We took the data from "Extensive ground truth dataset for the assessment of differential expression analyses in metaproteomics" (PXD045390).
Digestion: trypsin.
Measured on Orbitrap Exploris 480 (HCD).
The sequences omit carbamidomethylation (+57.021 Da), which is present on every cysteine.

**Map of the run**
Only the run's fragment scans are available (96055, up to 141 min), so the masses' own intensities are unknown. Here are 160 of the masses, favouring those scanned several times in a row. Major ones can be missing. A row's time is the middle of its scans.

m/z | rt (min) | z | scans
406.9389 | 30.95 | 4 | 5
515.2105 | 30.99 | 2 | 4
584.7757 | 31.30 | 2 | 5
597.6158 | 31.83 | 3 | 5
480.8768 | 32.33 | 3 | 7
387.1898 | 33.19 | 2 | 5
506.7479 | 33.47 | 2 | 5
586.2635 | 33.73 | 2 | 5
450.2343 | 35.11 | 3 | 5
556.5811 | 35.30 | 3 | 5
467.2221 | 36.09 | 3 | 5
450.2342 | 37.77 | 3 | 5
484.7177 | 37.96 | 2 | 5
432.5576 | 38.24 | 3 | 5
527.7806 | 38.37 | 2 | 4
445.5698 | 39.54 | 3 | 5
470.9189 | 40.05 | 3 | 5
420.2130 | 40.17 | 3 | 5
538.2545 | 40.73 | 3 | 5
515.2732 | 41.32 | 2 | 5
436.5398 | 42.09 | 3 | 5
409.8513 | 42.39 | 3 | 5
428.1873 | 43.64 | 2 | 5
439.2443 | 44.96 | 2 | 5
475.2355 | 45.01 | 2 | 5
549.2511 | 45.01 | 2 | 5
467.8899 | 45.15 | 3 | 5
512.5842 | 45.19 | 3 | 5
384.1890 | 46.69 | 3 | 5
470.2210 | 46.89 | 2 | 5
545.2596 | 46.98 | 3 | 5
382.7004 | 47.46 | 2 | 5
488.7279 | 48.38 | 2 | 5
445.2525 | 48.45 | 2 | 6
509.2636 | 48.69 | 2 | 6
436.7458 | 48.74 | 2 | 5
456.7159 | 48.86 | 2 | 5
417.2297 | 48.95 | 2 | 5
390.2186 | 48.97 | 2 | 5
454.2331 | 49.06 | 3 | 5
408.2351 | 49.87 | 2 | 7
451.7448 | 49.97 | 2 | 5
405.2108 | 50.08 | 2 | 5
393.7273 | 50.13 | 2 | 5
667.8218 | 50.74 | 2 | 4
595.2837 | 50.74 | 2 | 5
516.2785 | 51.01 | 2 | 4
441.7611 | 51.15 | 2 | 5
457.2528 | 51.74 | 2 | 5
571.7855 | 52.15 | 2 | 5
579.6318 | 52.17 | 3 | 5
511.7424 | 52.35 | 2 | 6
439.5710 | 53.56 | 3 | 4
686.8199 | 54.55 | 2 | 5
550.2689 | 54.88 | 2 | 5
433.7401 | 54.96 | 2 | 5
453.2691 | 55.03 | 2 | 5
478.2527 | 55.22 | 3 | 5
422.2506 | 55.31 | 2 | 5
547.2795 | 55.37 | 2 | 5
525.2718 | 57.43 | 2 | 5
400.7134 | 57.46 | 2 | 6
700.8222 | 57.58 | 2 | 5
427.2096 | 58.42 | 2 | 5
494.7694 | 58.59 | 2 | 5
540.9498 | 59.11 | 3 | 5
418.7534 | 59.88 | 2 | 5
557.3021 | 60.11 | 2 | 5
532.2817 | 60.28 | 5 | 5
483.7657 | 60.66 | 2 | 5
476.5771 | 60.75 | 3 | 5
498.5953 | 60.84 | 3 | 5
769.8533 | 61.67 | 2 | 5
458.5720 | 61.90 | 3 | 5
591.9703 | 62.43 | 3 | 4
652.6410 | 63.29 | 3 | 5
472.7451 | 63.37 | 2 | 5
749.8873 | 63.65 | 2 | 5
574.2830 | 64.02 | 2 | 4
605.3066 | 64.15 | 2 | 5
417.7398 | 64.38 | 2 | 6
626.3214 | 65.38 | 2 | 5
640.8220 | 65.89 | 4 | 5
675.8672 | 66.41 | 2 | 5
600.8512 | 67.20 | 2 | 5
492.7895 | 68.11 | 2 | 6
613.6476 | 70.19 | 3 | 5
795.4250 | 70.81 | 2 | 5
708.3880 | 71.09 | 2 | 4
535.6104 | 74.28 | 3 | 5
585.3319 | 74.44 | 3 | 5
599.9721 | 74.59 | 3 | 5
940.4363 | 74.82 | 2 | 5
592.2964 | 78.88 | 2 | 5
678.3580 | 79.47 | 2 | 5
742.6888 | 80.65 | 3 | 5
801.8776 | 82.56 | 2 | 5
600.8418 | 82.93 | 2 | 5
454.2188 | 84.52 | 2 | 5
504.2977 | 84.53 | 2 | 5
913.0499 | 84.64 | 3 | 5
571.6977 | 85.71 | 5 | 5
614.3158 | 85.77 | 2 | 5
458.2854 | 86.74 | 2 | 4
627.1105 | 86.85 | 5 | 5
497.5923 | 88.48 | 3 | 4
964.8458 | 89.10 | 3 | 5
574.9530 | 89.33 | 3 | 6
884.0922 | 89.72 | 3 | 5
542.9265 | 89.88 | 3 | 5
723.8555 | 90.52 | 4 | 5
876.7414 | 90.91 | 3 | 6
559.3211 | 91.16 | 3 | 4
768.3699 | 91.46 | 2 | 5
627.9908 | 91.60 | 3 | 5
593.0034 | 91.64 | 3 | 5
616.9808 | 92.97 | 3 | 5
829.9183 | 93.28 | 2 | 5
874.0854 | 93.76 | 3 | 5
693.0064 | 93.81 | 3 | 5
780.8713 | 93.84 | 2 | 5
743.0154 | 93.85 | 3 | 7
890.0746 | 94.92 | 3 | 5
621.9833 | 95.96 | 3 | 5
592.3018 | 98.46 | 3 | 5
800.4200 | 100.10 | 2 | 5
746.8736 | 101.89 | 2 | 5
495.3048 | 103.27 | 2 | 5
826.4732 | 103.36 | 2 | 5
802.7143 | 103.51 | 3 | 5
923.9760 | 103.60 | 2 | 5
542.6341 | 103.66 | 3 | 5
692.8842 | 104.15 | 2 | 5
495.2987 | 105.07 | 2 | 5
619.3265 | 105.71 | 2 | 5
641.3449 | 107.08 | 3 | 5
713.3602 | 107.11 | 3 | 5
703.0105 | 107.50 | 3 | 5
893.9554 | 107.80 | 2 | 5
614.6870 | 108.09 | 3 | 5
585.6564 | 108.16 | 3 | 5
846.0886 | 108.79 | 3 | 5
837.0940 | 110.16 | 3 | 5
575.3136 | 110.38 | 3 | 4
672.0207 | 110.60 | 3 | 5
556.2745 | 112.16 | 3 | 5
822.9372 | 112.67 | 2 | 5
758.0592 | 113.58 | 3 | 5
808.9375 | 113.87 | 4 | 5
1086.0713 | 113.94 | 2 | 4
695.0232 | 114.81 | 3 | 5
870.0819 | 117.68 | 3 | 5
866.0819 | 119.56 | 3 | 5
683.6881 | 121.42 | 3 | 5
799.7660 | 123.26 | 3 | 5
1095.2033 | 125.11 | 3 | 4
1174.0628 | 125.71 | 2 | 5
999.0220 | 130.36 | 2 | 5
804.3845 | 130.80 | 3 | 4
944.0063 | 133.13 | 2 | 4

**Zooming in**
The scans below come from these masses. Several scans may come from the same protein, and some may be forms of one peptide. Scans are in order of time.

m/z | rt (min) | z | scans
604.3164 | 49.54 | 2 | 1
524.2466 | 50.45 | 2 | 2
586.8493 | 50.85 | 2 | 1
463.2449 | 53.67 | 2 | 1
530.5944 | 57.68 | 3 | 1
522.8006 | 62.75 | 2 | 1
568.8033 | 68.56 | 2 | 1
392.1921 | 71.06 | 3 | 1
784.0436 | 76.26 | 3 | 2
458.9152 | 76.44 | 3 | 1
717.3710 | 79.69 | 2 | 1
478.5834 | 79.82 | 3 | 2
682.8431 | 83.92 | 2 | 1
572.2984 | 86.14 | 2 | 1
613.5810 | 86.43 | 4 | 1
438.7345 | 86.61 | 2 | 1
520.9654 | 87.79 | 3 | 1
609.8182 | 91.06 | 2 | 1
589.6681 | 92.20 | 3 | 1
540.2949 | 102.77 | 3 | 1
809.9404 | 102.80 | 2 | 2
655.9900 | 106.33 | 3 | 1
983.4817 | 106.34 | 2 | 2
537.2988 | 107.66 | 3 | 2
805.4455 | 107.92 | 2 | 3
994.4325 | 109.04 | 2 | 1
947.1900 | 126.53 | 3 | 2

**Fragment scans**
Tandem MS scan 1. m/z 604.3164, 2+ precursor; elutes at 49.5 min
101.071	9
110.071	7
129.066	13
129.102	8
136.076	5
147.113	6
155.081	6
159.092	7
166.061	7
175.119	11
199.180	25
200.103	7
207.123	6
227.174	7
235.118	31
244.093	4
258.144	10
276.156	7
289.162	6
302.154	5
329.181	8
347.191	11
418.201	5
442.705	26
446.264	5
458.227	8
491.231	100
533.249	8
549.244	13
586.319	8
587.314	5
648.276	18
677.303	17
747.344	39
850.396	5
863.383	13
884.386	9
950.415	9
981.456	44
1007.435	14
Rank 1: IIPHVDCTPR, confident
From: Acetoacetate decarboxylase (adc, Q1M911, Rhizobium johnstonii)
Fragment annotation:
110.071  imm. H
175.119  y1
199.180  a2
207.123  internal-PH-CO
227.174  b2
235.118  internal-PH
442.705  y7++
491.231  y8++
533.249  y4
648.276  y5
747.344  y6
981.456  y8
Likely co-fragmented peptide: GAAGSWQMENR, 2+, precursor 603.77. Ions: b2 129.066, b3 200.103, y2 289.162, y3 418.201, y4 549.244, y5 677.303, y6 863.383, y7 950.415, y8 1007.435

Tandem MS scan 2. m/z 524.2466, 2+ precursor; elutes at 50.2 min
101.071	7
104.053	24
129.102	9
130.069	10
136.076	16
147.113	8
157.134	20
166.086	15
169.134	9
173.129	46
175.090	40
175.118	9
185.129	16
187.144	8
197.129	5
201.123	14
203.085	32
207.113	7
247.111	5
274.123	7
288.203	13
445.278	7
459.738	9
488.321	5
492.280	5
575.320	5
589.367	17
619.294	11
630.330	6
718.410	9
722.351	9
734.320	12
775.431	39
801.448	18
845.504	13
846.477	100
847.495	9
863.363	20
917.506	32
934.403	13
Rank 1: LAEDGWNSR, confident
From: Nuclear transport factor 2 family protein (RL1427, Q1MJD8, Rhizobium johnstonii)
Fragment annotation:
157.134  a2
175.118  y1
185.129  b2
619.294  y5
734.320  y6
863.363  y7
934.403  y8
Likely co-fragmented peptide: MAAGETTVIR, 2+, precursor 524.78. Ions: b2 203.085, b3 274.123, y2 288.203, y4 488.321, y5 589.367, y6 718.410, y7 775.431, y9 917.506

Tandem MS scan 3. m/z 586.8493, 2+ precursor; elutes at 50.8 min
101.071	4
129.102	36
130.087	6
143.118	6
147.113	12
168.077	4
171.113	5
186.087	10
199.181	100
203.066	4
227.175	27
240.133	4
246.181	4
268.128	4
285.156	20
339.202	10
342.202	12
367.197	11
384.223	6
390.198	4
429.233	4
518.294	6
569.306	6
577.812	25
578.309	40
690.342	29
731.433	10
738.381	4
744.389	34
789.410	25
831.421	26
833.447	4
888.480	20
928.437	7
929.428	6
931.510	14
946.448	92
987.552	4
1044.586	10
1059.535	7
Rank 1: KLAEPSLTSVK, probable
From: Acetoacetate decarboxylase (adc, Q1M911, Rhizobium johnstonii)
Fragment annotation:
129.102  y1-H2O
130.087  y1-NH3
147.113  y1
246.181  y2
731.433  y7
931.510  y9
1044.586  y10
Likely co-fragmented peptide: LIDSPANSEVK, 2+, precursor 586.81. Ions: b2 227.175, b3 342.202, b4 429.233, y7 744.389, y8 831.421, y9 946.448, y10 1059.535

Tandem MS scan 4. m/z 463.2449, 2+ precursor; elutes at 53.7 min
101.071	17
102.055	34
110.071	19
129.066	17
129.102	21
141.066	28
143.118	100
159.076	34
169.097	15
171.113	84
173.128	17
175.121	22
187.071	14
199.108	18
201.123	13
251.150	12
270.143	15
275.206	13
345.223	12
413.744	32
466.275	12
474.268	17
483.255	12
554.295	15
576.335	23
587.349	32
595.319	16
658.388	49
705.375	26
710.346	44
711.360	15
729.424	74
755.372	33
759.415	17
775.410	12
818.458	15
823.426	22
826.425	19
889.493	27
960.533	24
Rank 1: VATATMGFK, likely; alternatively TVEERYK isolated at M+1, unlikely
The fragments do not clearly separate these candidates.
From: Acetoacetate decarboxylase (adc, Q1M911, Rhizobium johnstonii), if the peptide is right
Fragment annotation under the best match:
129.102  y1-H2O
143.118  a2
171.113  b2
755.372  y7
826.425  y8

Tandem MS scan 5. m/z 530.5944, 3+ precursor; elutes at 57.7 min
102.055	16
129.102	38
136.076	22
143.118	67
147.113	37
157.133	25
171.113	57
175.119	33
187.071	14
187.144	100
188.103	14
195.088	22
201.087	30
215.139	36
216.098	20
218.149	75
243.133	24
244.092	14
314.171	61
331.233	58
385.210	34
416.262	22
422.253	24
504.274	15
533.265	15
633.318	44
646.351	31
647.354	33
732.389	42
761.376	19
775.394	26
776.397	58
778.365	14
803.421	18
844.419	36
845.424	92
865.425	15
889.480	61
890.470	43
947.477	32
Rank 1: not identified
Part of the spectrum fits: LGSAVESLER, 2+, precursor 530.79. Ions: b2 171.113, y1 175.119, y4 504.274, y5 633.318, y6 732.389, y7 803.421, y9 947.477

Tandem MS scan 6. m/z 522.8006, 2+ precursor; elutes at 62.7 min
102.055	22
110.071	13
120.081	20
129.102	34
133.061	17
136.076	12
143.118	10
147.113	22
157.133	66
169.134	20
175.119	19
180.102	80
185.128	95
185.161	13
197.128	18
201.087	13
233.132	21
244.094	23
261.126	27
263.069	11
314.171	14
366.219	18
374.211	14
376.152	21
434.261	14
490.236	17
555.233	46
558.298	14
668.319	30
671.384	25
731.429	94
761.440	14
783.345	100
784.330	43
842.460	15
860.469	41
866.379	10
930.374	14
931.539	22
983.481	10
Rank 1: LAEPSLTSVK, probable
From: Acetoacetate decarboxylase (adc, Q1M911, Rhizobium johnstonii)
Fragment annotation:
102.055  imm. E
129.102  y1-H2O
147.113  y1
157.133  a2
185.128  b2
314.171  b3
366.219  y7++
434.261  y4
731.429  y7
842.460  y8-H2O
860.469  y8
Likely co-fragmented peptide: LM[Oxidation]DIGCYR, 2+, precursor 522.24. Ions: y1 175.119, b2 261.126, b3 376.152, y4 555.233, y5 668.319, y6 783.345, y7 930.374

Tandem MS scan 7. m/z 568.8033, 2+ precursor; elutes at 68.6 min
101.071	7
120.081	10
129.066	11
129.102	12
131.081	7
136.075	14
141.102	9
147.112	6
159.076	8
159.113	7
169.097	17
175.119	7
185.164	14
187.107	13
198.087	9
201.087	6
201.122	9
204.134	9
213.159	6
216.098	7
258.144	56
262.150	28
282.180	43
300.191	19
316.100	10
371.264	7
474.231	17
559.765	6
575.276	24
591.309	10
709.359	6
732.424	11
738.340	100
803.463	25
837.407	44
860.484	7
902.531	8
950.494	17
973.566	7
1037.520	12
Rank 1: VSLVYTPDSR, confident
From: Nuclear transport factor 2 family protein (RL1427, Q1MJD8, Rhizobium johnstonii)
Fragment annotation:
136.075  imm. Y
159.113  a2
169.097  b2-H2O
175.119  y1
185.164  internal-LV-CO
187.107  b2
201.122  internal-SL
213.159  internal-LV
262.150  y2
282.180  b3-H2O
300.191  b3
474.231  y4
575.276  y5
738.340  y6
837.407  y7
950.494  y8
1037.520  y9
Likely co-fragmented peptide: AGSAEDAEAVATALKDGK, 3+, precursor 568.62. Ions: b2 129.066, y1 147.112, y2 204.134, b3 216.098, y7 732.424, y8 803.463, y9 902.531, y10 973.566

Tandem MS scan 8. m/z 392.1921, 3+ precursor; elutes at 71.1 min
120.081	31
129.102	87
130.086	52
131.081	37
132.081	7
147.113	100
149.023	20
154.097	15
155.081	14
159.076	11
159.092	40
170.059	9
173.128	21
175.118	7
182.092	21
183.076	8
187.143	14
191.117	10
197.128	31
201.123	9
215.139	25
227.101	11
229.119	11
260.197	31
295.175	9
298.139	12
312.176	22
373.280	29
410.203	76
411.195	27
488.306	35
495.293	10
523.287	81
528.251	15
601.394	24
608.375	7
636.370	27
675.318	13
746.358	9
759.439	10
Rank 1: EIWAFTDHR, confident
From: Nuclear transport factor 2 family protein (RL1427, Q1MJD8, Rhizobium johnstonii)
Fragment annotation:
120.081  imm. F
159.092  imm. W
175.118  y1
215.139  a2
312.176  y2
528.251  y4
675.318  y5
746.358  y6

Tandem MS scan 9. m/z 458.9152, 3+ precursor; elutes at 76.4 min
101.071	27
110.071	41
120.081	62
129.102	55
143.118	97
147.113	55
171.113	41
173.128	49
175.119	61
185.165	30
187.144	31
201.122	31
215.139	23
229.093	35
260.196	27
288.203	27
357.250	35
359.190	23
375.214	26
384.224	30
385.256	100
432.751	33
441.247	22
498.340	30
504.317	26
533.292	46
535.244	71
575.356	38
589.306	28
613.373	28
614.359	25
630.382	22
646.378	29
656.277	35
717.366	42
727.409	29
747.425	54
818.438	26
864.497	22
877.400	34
Rank 1: RFACINDLPIR, confident
From: Nuclear transport factor 2 family protein (RL1427, Q1MJD8, Rhizobium johnstonii)
Fragment annotation:
120.081  imm. F
175.119  y1
288.203  y2
375.214  b3
385.256  y3
498.340  y4
535.244  b4
613.373  y5
727.409  y6
877.400  b7

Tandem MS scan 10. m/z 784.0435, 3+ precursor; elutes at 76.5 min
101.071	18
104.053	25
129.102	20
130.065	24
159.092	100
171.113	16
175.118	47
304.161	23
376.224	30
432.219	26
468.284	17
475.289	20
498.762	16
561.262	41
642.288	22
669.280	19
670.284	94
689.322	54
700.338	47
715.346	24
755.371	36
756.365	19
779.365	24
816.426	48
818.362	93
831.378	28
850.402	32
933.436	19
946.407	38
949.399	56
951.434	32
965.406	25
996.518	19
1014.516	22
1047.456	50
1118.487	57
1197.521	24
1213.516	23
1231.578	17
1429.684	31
Rank 1: unidentified
Part of the spectrum fits: IGEVHDGAATM[Oxidation]DWMEQEQER, 3+, precursor 783.33. Ions: b2 171.113, y1 175.118, y2 304.161, y3 432.219, y4 561.262, y5 689.322, b8 779.365, y6 818.362, b9 850.402, y7 949.399, b12 1213.516

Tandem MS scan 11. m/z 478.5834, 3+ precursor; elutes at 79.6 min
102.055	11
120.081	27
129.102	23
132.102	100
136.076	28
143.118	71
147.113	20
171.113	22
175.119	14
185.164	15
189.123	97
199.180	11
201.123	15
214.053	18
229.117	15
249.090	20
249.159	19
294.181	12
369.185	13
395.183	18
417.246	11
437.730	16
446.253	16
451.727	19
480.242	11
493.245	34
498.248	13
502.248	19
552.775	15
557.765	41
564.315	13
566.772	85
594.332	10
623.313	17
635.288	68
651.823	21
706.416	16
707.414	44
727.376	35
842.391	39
Rank 1: RPDEHPGLTELGL, confident
From: Nuclear transport factor 2 family protein (RL1427, Q1MJD8, Rhizobium johnstonii)
Fragment annotation:
102.055  imm. E
132.102  y1
171.113  y2-H2O
189.123  y2
369.185  b3
395.183  b7++
451.727  b8++
493.245  b9-H2O++
502.248  b9++
557.765  b10-H2O++
566.772  b10++
623.313  b11++
635.288  b5
651.823  b12++

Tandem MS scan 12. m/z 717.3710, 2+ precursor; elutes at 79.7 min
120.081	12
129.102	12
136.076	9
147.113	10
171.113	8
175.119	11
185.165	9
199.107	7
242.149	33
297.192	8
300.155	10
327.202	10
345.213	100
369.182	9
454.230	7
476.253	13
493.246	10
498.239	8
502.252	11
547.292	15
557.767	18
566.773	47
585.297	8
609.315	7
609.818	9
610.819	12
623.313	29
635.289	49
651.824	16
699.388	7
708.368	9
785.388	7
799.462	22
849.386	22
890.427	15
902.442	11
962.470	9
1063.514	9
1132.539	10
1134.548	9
The same neutral mass as scan 11, in a different charge state and at about the same time. Shared peaks include that scan's b5, b9++, b10++, b11++ and b12++.
Rank 1: RPDEHPGLTELGL, confident
From: Nuclear transport factor 2 family protein (RL1427, Q1MJD8, Rhizobium johnstonii)
Fragment annotation:
171.113  y2-H2O
300.155  internal-ELG
493.246  b9-H2O++
502.252  b9++
557.767  b10-H2O++
566.773  b10++
623.313  b11++
635.289  b5
651.824  b12++
708.368  prec-H2O++
799.462  y8
902.442  b8
1132.539  b10

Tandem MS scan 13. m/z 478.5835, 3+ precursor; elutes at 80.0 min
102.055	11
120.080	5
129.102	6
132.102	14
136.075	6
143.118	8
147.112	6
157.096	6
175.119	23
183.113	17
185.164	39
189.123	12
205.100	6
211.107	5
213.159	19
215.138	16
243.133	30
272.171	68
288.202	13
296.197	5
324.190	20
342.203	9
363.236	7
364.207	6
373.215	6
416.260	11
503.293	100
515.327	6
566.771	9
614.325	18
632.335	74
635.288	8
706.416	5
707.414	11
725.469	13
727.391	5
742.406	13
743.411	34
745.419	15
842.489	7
The same precursor as scan 11 and at about the same time. Recurring here: scan 11's b5, b10++, y1 and y2.
Rank 1: RPDEHPGLTELGL, probable
From: Nuclear transport factor 2 family protein (RL1427, Q1MJD8, Rhizobium johnstonii)
Fragment annotation:
102.055  imm. E
132.102  y1
189.123  y2
566.771  b10++
635.288  b5

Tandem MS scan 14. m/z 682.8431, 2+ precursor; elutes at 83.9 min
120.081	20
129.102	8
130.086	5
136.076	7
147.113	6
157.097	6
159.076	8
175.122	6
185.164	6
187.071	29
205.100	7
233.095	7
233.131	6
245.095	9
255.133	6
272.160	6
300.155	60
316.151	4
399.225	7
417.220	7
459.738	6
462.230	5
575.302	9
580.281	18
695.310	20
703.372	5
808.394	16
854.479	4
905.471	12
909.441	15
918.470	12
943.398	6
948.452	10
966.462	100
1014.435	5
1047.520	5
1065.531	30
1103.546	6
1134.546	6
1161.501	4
Rank 1: DALVGTLDYGGQR, confident
From: Acetoacetate decarboxylase (adc, Q1M911, Rhizobium johnstonii)
Fragment annotation:
129.102  internal-VG-CO
136.076  imm. Y
157.097  internal-VG
159.076  a2
187.071  b2
272.160  a3
300.155  b3
399.225  b4
417.220  y4
580.281  y5
695.310  y6
808.394  y7
909.441  y8
966.462  y9
1047.520  y10-H2O
1065.531  y10

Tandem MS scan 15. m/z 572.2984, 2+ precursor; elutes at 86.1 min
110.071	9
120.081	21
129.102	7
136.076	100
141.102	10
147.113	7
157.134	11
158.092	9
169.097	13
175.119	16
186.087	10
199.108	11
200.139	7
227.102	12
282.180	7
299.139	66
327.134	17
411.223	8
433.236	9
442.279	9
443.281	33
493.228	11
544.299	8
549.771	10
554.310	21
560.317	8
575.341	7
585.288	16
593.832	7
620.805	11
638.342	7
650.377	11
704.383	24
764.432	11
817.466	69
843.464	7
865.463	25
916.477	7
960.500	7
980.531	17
Rank 1: YYLEDLTVK, probable; alternatively YYLEDVTLK, unlikely
The fragments do not clearly separate these candidates.
From: Acetoacetate decarboxylase (adc, Q1M911, Rhizobium johnstonii)
Fragment annotation under the best match:
129.102  y1-H2O
136.076  imm. Y
147.113  y1
299.139  a2
327.134  b2
575.341  y5
704.383  y6
817.466  y7
980.531  y8

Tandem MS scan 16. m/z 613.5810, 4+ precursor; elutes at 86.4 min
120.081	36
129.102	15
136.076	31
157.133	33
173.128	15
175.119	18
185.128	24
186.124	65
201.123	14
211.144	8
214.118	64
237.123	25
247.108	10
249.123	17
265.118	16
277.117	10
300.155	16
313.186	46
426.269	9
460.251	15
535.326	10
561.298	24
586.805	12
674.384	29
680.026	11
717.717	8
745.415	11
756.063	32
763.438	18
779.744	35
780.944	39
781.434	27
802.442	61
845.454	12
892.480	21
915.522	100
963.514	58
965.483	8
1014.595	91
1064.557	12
Rank 1: no confident match
Part of the spectrum fits: NVVLQLTGVER, 2+, precursor 614.36. Ions: y1 175.119, b2 214.118, b3 313.186, b4 426.269, y4 460.251, y5 561.298, y6 674.384, y7 802.442, y8 915.522, y9 1014.595

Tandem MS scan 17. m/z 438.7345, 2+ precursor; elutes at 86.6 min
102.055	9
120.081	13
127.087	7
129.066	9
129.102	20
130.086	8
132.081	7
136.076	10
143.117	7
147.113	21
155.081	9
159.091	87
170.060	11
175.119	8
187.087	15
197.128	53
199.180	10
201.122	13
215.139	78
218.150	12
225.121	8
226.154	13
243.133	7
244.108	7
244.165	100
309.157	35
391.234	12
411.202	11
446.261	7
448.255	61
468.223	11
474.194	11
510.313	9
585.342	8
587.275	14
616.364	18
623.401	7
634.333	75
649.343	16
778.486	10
Rank 1: EIWGFPK, confident
From: Acetoacetate decarboxylase (adc, Q1M911, Rhizobium johnstonii)
Fragment annotation:
102.055  a1
120.081  imm. F
129.102  y1-H2O
130.086  y1-NH3
147.113  y1
159.091  imm. W
215.139  a2
225.121  b2-H2O
226.154  y2-H2O
243.133  b2
244.108  internal-WG
244.165  y2
309.157  y5-NH3++
391.234  y3
411.202  b3-H2O
448.255  y4
468.223  b4-H2O
634.333  y5
Likely co-fragmented peptide: DSDRIIGLLDAK, 3+, precursor 439.25. Ions: y2 218.150, y4 446.261, b4 474.194, b5 587.275, y6 616.364

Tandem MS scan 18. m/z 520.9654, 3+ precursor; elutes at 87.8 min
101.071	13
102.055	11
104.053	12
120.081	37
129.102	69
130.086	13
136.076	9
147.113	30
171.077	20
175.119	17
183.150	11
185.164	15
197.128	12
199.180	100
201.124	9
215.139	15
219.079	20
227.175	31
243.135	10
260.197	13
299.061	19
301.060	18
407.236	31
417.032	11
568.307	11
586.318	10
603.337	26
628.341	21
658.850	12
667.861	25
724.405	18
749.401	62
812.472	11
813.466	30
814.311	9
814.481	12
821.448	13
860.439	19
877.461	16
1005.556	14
Rank 1: ILESLKQPNFMLK, confident
From: Acetoacetate decarboxylase (adc, Q1M911, Rhizobium johnstonii)
Fragment annotation:
101.071  imm. Q
102.055  imm. E
104.053  imm. M
120.081  imm. F
129.102  y1-H2O
130.086  y1-NH3
147.113  y1
199.180  a2
201.124  internal-SL
215.139  internal-LE-CO
227.175  b2
243.135  internal-LE
260.197  y2
603.337  y10++
658.850  y11-H2O++
667.861  y11++
724.405  y12++
749.401  y6
860.439  y7-NH3
877.461  y7
1005.556  y8

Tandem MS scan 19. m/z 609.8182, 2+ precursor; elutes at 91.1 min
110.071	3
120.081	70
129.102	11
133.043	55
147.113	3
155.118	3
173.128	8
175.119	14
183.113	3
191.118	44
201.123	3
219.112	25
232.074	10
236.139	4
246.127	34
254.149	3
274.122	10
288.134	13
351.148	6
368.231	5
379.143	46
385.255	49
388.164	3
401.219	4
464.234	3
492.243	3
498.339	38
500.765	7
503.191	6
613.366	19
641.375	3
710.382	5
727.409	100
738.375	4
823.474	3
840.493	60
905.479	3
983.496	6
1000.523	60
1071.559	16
Relative to scan 9, the neutral mass is about 156.10 Da lighter. Recurring here: that scan's y1, y3, y4, y5 and y6. Shifted by that mass: scan 9's b3 to 219.112 (b2 here), b4 to 379.143 (b3 here).
Rank 1: FACINDLPIR, confident
From: Nuclear transport factor 2 family protein (RL1427, Q1MJD8, Rhizobium johnstonii)
Fragment annotation:
120.081  imm. F
133.043  imm. C(cam)
175.119  y1
191.118  a2
219.112  b2
232.074  internal-AC
246.127  internal-CI-CO
274.122  internal-CI
351.148  a3
368.231  y3-NH3
379.143  b3
385.255  y3
388.164  internal-CIN
498.339  y4
500.765  y8++
503.191  internal-CIND
613.366  y5
710.382  y6-NH3
727.409  y6
823.474  y7-NH3
840.493  y7
983.496  y8-NH3
1000.523  y8
1071.559  y9

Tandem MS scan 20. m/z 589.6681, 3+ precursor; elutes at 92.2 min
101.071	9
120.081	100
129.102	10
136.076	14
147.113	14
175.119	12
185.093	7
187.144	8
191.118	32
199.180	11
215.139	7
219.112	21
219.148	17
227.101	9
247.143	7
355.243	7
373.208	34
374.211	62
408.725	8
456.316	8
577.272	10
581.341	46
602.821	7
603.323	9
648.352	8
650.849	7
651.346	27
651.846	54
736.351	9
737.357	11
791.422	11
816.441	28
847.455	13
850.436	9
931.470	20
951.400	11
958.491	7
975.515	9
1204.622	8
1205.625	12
Rank 1: RVVPEPLQFDEPLVK isolated at M+1, probable
From: Acetoacetate decarboxylase (adc, Q1M911, Rhizobium johnstonii)
Fragment annotation:
101.071  imm. Q
120.081  b2-NH3++
129.102  y1-H2O
147.113  y1
355.243  b3
456.316  y4
581.341  b5
847.455  y7
958.491  y8-NH3
975.515  y8

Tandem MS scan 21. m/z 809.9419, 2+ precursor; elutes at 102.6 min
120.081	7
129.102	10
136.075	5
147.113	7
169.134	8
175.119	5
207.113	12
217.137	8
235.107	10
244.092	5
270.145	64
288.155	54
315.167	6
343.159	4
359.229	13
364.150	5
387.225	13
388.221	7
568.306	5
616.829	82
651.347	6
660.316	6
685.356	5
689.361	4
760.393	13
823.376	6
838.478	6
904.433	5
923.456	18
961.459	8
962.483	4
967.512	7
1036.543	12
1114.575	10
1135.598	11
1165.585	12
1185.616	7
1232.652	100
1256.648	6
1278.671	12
Rank 1: SSLVPPFTLETATQK, probable
From: Nuclear transport factor 2 family protein (RL1427, Q1MJD8, Rhizobium johnstonii)
Fragment annotation:
120.081  imm. F
129.102  y1-H2O
147.113  y1
270.145  b3-H2O
288.155  b3
359.229  a4
387.225  b4
568.306  y10++
616.829  y11++
660.316  y6-NH3
685.356  internal-PPFTLE
1135.598  y10
1232.652  y11

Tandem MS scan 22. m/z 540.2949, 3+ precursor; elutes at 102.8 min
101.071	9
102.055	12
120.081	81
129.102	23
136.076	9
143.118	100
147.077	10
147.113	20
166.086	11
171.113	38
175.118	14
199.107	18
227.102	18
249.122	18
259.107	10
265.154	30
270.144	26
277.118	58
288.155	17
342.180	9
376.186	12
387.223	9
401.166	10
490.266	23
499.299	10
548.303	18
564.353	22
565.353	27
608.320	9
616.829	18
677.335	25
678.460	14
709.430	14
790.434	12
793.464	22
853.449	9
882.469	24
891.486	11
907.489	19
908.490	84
The same neutral mass as scan 21, in a different charge state and at about the same time. Recurring here: that scan's b3, b4, y1 and y11++.
Rank 1: SSLVPPFTLETATQK, confident
From: Nuclear transport factor 2 family protein (RL1427, Q1MJD8, Rhizobium johnstonii)
Fragment annotation:
101.071  imm. Q
102.055  imm. E
120.081  imm. F
129.102  y1-H2O
147.077  a2
147.113  y1
270.144  b3-H2O
288.155  b3
342.180  internal-PPF
387.223  b4
548.303  y5
608.320  y11-NH3++
616.829  y11++
790.434  y7
891.486  y8

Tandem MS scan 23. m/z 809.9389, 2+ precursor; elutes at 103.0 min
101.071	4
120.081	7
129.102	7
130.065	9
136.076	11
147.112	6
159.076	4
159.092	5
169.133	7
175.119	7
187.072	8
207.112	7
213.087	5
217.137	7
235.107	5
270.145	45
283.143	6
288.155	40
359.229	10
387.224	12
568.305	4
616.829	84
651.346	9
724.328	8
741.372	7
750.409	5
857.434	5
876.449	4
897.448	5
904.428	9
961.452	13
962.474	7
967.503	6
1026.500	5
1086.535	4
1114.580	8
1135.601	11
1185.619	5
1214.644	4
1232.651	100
Same neutral mass as scan 22, at another charge and at about the same time. Recurring here: that scan's b3, b4, y1 and y11++.
Rank 1: SSLVPPFTLETATQK, probable
From: Nuclear transport factor 2 family protein (RL1427, Q1MJD8, Rhizobium johnstonii)
Fragment annotation:
101.071  imm. Q
120.081  imm. F
129.102  y1-H2O
147.112  y1
270.145  b3-H2O
288.155  b3
359.229  a4
387.224  b4
568.305  y10++
616.829  y11++
1135.601  y10
1214.644  y11-H2O
1232.651  y11

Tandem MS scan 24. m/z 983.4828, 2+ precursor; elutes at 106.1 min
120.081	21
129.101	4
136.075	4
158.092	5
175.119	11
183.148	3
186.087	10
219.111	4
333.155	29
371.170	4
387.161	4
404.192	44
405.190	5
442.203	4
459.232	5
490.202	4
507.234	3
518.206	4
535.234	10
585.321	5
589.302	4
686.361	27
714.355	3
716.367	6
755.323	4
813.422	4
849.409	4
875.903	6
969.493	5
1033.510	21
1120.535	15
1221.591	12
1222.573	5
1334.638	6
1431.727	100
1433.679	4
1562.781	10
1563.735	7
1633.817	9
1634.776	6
Rank 1: NAFAMPLTSPSYPPGPYR, confident
From: Acetoacetate decarboxylase (adc, Q1M911, Rhizobium johnstonii)
Fragment annotation:
120.081  imm. F
136.075  imm. Y
158.092  a2
175.119  y1
186.087  b2
219.111  internal-AF
333.155  b3
387.161  b4-NH3
404.192  b4
507.234  a5
518.206  b5-NH3
535.234  b5
686.361  y6
716.367  y13++
1033.510  y9
1120.535  y10
1221.591  y11
1431.727  y13
1633.817  y15

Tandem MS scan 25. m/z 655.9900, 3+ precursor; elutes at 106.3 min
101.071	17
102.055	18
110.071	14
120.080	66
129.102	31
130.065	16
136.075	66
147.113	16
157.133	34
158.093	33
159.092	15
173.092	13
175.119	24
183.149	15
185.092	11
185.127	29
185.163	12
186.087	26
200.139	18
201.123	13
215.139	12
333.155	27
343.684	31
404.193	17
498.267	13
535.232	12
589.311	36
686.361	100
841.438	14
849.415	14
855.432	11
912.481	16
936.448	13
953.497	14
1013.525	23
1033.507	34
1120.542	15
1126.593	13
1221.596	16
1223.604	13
The same neutral mass as scan 24, in a different charge state and at about the same time. The peaks in common include that scan's b3, b4, b5, y1, y6, y9, y10 and y11.
Rank 1: NAFAMPLTSPSYPPGPYR, confident
From: Acetoacetate decarboxylase (adc, Q1M911, Rhizobium johnstonii)
Fragment annotation:
120.080  imm. F
136.075  imm. Y
158.093  a2
175.119  y1
185.092  internal-SP
186.087  b2
215.139  internal-LT
333.155  b3
343.684  y6++
404.193  b4
535.232  b5
589.311  y5
686.361  y6
849.415  y7
936.448  y8
1033.507  y9
1120.542  y10
1221.596  y11

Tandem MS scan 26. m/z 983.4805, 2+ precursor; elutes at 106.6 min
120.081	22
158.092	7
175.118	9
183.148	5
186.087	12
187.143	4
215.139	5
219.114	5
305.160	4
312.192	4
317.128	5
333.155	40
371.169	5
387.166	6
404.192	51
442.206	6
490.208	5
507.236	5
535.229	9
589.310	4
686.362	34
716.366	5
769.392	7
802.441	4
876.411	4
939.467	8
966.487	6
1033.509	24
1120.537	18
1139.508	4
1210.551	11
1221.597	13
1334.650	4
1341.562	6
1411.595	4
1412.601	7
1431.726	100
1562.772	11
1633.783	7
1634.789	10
Same neutral mass as scan 25, in a different charge state and at about the same time. Shared peaks include that scan's b4, b5, y1, y5, y6, y9, y10 and y11.
Rank 1: NAFAMPLTSPSYPPGPYR, confident
From: Acetoacetate decarboxylase (adc, Q1M911, Rhizobium johnstonii)
Fragment annotation:
120.081  imm. F
158.092  a2
175.118  y1
186.087  b2
187.143  internal-LT-CO
215.139  internal-LT
219.114  internal-AF
305.160  a3
312.192  internal-PLT
333.155  b3
387.166  b4-NH3
404.192  b4
507.236  a5
535.229  b5
589.310  y5
686.362  y6
716.366  y13++
1033.509  y9
1120.537  y10
1221.597  y11
1431.726  y13
1562.772  y14
1633.783  y15
1634.789  y15 isotope

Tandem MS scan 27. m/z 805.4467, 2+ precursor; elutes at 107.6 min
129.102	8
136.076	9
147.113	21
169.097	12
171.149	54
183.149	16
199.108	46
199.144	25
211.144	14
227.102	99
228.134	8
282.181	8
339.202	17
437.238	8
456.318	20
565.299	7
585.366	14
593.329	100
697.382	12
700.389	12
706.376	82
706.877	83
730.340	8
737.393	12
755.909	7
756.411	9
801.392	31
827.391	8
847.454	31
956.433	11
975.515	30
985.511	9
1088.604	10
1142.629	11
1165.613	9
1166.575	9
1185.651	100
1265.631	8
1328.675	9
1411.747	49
Rank 1: VVPEPLQFDEPLVK, confident
From: Acetoacetate decarboxylase (adc, Q1M911, Rhizobium johnstonii)
Fragment annotation:
129.102  y1-H2O
147.113  y1
171.149  a2
183.149  internal-PL-CO
199.108  internal-PE-CO
199.144  b2
211.144  internal-PL
227.102  internal-PE
339.202  internal-PLQ
437.238  internal-PEPL
456.318  y4
565.299  internal-PEPLQ
585.366  y5
593.329  y10++
700.389  y6
706.376  y12++
706.877  y12++ isotope
730.340  internal-PLQFDE
755.909  y13++
756.411  y13++ isotope
847.454  y7
975.515  y8
1088.604  y9
1185.651  y10
1411.747  y12

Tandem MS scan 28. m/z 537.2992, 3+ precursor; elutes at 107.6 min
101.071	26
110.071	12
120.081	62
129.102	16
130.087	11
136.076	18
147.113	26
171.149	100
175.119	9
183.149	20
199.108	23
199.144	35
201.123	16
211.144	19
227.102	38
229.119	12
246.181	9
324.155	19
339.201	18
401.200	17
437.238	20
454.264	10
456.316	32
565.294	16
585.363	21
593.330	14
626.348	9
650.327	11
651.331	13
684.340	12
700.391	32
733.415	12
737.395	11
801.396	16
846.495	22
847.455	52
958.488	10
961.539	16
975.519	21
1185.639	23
The same neutral mass as scan 27, at another charge and at about the same time. Shared peaks include that scan's y1, y4, y5, y6, y7, y8, y10 and y10++.
Rank 1: VVPEPLQFDEPLVK, confident
From: Acetoacetate decarboxylase (adc, Q1M911, Rhizobium johnstonii)
Fragment annotation:
101.071  imm. Q
120.081  imm. F
129.102  y1-H2O
130.087  y1-NH3
147.113  y1
171.149  a2
183.149  internal-PL-CO
199.108  internal-PE-CO
199.144  b2
211.144  internal-PL
227.102  internal-PE
246.181  y2
324.155  internal-PEP
339.201  internal-PLQ
437.238  internal-PEPL
456.316  y4
565.294  internal-PEPLQ
585.363  y5
593.330  y10++
700.391  y6
847.455  y7
958.488  y8-NH3
975.519  y8
1185.639  y10

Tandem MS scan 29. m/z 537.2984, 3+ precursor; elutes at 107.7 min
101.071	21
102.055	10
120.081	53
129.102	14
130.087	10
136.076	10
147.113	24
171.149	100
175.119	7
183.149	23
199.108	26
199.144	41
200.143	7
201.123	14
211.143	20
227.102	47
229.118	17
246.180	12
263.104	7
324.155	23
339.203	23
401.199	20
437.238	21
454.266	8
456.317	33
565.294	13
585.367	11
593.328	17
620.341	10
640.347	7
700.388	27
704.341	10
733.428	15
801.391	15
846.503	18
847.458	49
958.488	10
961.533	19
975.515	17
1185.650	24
The same precursor as scan 28 and at about the same time. Recurring here: scan 28's y1, y2, y4, y6, y7, y8, y10 and y10++.
Rank 1: VVPEPLQFDEPLVK, confident
From: Acetoacetate decarboxylase (adc, Q1M911, Rhizobium johnstonii)
Fragment annotation:
101.071  imm. Q
102.055  imm. E
120.081  imm. F
129.102  y1-H2O
130.087  y1-NH3
147.113  y1
171.149  a2
183.149  internal-PL-CO
199.108  internal-PE-CO
199.144  b2
211.143  internal-PL
227.102  internal-PE
246.180  y2
263.104  internal-FD
324.155  internal-PEP
339.203  internal-PLQ
437.238  internal-PEPL
456.317  y4
565.294  internal-PEPLQ
593.328  y10++
700.388  y6
847.458  y7
958.488  y8-NH3
975.515  y8
1185.650  y10

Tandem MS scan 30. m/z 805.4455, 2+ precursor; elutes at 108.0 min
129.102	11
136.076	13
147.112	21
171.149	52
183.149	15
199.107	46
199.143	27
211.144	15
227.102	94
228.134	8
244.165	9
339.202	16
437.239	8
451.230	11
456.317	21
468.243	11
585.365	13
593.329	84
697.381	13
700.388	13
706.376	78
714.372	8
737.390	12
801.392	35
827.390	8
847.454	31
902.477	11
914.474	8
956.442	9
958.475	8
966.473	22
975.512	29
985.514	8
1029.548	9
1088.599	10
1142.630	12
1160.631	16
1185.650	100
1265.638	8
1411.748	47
The same neutral mass as scan 28, in a different charge state and at about the same time. Shared peaks include that scan's y1, y4, y5, y6, y7, y8, y10 and y10++.
Rank 1: VVPEPLQFDEPLVK, confident
From: Acetoacetate decarboxylase (adc, Q1M911, Rhizobium johnstonii)
Fragment annotation:
129.102  y1-H2O
147.112  y1
171.149  a2
183.149  internal-PL-CO
199.107  internal-PE-CO
199.143  b2
211.144  internal-PL
227.102  internal-PE
339.202  internal-PLQ
437.239  internal-PEPL
456.317  y4
468.243  internal-EPLQ
585.365  y5
593.329  y10++
700.388  y6
706.376  y12++
847.454  y7
975.512  y8
1088.599  y9
1185.650  y10
1411.748  y12

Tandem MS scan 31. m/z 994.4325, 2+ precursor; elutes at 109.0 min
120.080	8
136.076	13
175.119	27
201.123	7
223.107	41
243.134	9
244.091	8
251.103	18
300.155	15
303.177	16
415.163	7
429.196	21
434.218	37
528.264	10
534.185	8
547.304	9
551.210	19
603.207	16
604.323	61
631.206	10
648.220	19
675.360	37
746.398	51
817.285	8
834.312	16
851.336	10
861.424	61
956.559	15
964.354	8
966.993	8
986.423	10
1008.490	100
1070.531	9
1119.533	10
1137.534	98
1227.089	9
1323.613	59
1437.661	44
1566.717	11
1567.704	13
Rank 1: SYGNENWEFDAAGLMQR, confident
From: Nuclear transport factor 2 family protein (RL1427, Q1MJD8, Rhizobium johnstonii)
Fragment annotation:
120.080  imm. F
136.076  imm. Y
175.119  y1
223.107  a2
244.091  internal-NE
251.103  b2
303.177  y2
434.218  y3
534.185  b5-NH3
547.304  y4
551.210  b5
604.323  y5
648.220  b6-NH3
675.360  y6
746.398  y7
834.312  b7-NH3
851.336  b7
861.424  y8
1008.490  y9
1119.533  y10-H2O
1137.534  y10
1323.613  y11
1437.661  y12
Likely co-fragmented peptide: ADIEVFQNMTGTTGAAWNDPVRGGELTK, 3+, precursor 993.48. Ions: b3 300.155, b4 429.196, b5 528.264, y9 956.559

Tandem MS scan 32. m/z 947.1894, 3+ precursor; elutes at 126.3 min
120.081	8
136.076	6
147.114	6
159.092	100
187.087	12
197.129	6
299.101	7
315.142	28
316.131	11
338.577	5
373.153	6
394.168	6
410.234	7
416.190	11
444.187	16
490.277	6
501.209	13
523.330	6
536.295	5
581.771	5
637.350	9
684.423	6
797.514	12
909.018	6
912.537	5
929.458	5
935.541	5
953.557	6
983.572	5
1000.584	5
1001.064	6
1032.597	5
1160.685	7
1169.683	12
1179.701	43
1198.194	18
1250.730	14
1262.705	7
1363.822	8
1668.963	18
Rank 1: GAWEGPGALALFPHALAPVADLPVLEVK isolated at M+1, probable
From: Acetoacetate decarboxylase (adc, Q1M911, Rhizobium johnstonii)
Fragment annotation:
120.081  imm. F
147.114  y1
159.092  imm. W
197.129  internal-PV
315.142  b3
316.131  internal-WE
373.153  internal-WEG
416.190  a4
444.187  b4
490.277  internal-PHALA
501.209  b5
684.423  y6
797.514  y7
912.537  y8
983.572  y9
1000.584  y19++
1160.685  y23-H2O++
1169.683  y23++
1179.701  y11
1198.194  y24++
1250.730  y12
1262.705  y25++
1363.822  y13
1668.963  y16

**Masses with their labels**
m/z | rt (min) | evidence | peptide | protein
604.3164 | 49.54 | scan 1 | IIPHVDCTPR | adc
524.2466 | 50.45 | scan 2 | LAEDGWNSR | Nuclear transport factor 2 family protein (Q1MJD8)
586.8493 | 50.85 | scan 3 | KLAEPSLTSVK | adc
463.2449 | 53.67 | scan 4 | VATATMGFK (uncertain) | adc, if the peptide is right
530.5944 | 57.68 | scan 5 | unknown | -
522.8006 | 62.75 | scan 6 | LAEPSLTSVK | adc
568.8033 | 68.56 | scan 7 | VSLVYTPDSR | Nuclear transport factor 2 family protein (Q1MJD8)
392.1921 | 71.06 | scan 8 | EIWAFTDHR | Nuclear transport factor 2 family protein (Q1MJD8)
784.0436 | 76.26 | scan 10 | unknown | -
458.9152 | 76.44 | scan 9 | RFACINDLPIR | Nuclear transport factor 2 family protein (Q1MJD8)
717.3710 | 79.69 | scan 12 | RPDEHPGLTELGL | Nuclear transport factor 2 family protein (Q1MJD8)
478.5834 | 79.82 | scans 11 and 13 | RPDEHPGLTELGL | Nuclear transport factor 2 family protein (Q1MJD8)
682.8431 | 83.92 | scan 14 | DALVGTLDYGGQR | adc
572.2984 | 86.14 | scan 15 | YYLEDLTVK | adc
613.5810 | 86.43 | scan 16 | unknown | -
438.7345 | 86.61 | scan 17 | EIWGFPK | adc
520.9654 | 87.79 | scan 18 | ILESLKQPNFMLK | adc
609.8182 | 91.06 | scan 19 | FACINDLPIR | Nuclear transport factor 2 family protein (Q1MJD8)
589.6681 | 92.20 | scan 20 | RVVPEPLQFDEPLVK isolated at M+1 | adc
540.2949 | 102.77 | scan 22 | SSLVPPFTLETATQK | Nuclear transport factor 2 family protein (Q1MJD8)
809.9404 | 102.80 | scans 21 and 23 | SSLVPPFTLETATQK | Nuclear transport factor 2 family protein (Q1MJD8)
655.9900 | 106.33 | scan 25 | NAFAMPLTSPSYPPGPYR | adc
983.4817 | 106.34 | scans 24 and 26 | NAFAMPLTSPSYPPGPYR | adc
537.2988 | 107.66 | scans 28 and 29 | VVPEPLQFDEPLVK | adc
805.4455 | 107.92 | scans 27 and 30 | VVPEPLQFDEPLVK | adc
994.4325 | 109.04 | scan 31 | SYGNENWEFDAAGLMQR | Nuclear transport factor 2 family protein (Q1MJD8)
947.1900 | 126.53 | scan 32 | GAWEGPGALALFPHALAPVADLPVLEVK isolated at M+1 | adc

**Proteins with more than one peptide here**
- Scans 1, 3, 6, 14, 15, 17, 18, 20, 24, 25, 26, 27, 28, 29, 30 and 32: 11 peptides of Acetoacetate decarboxylase (adc, Q1M911, Rhizobium johnstonii). These scans cover residues 9-26, 46-60, 110-140, 158-180 and 187-223 of its 246 residues. Scan 4 may belong here too.
- Scans 2, 7, 8, 9, 11, 12, 13, 19, 21, 22, 23 and 31: 8 peptides of Nuclear transport factor 2 family protein (RL1427, Q1MJD8, Rhizobium johnstonii). These scans cover residues 2-16, 19-27, 32-41, 74-82, 101-128 and 141-153 of its 153 residues.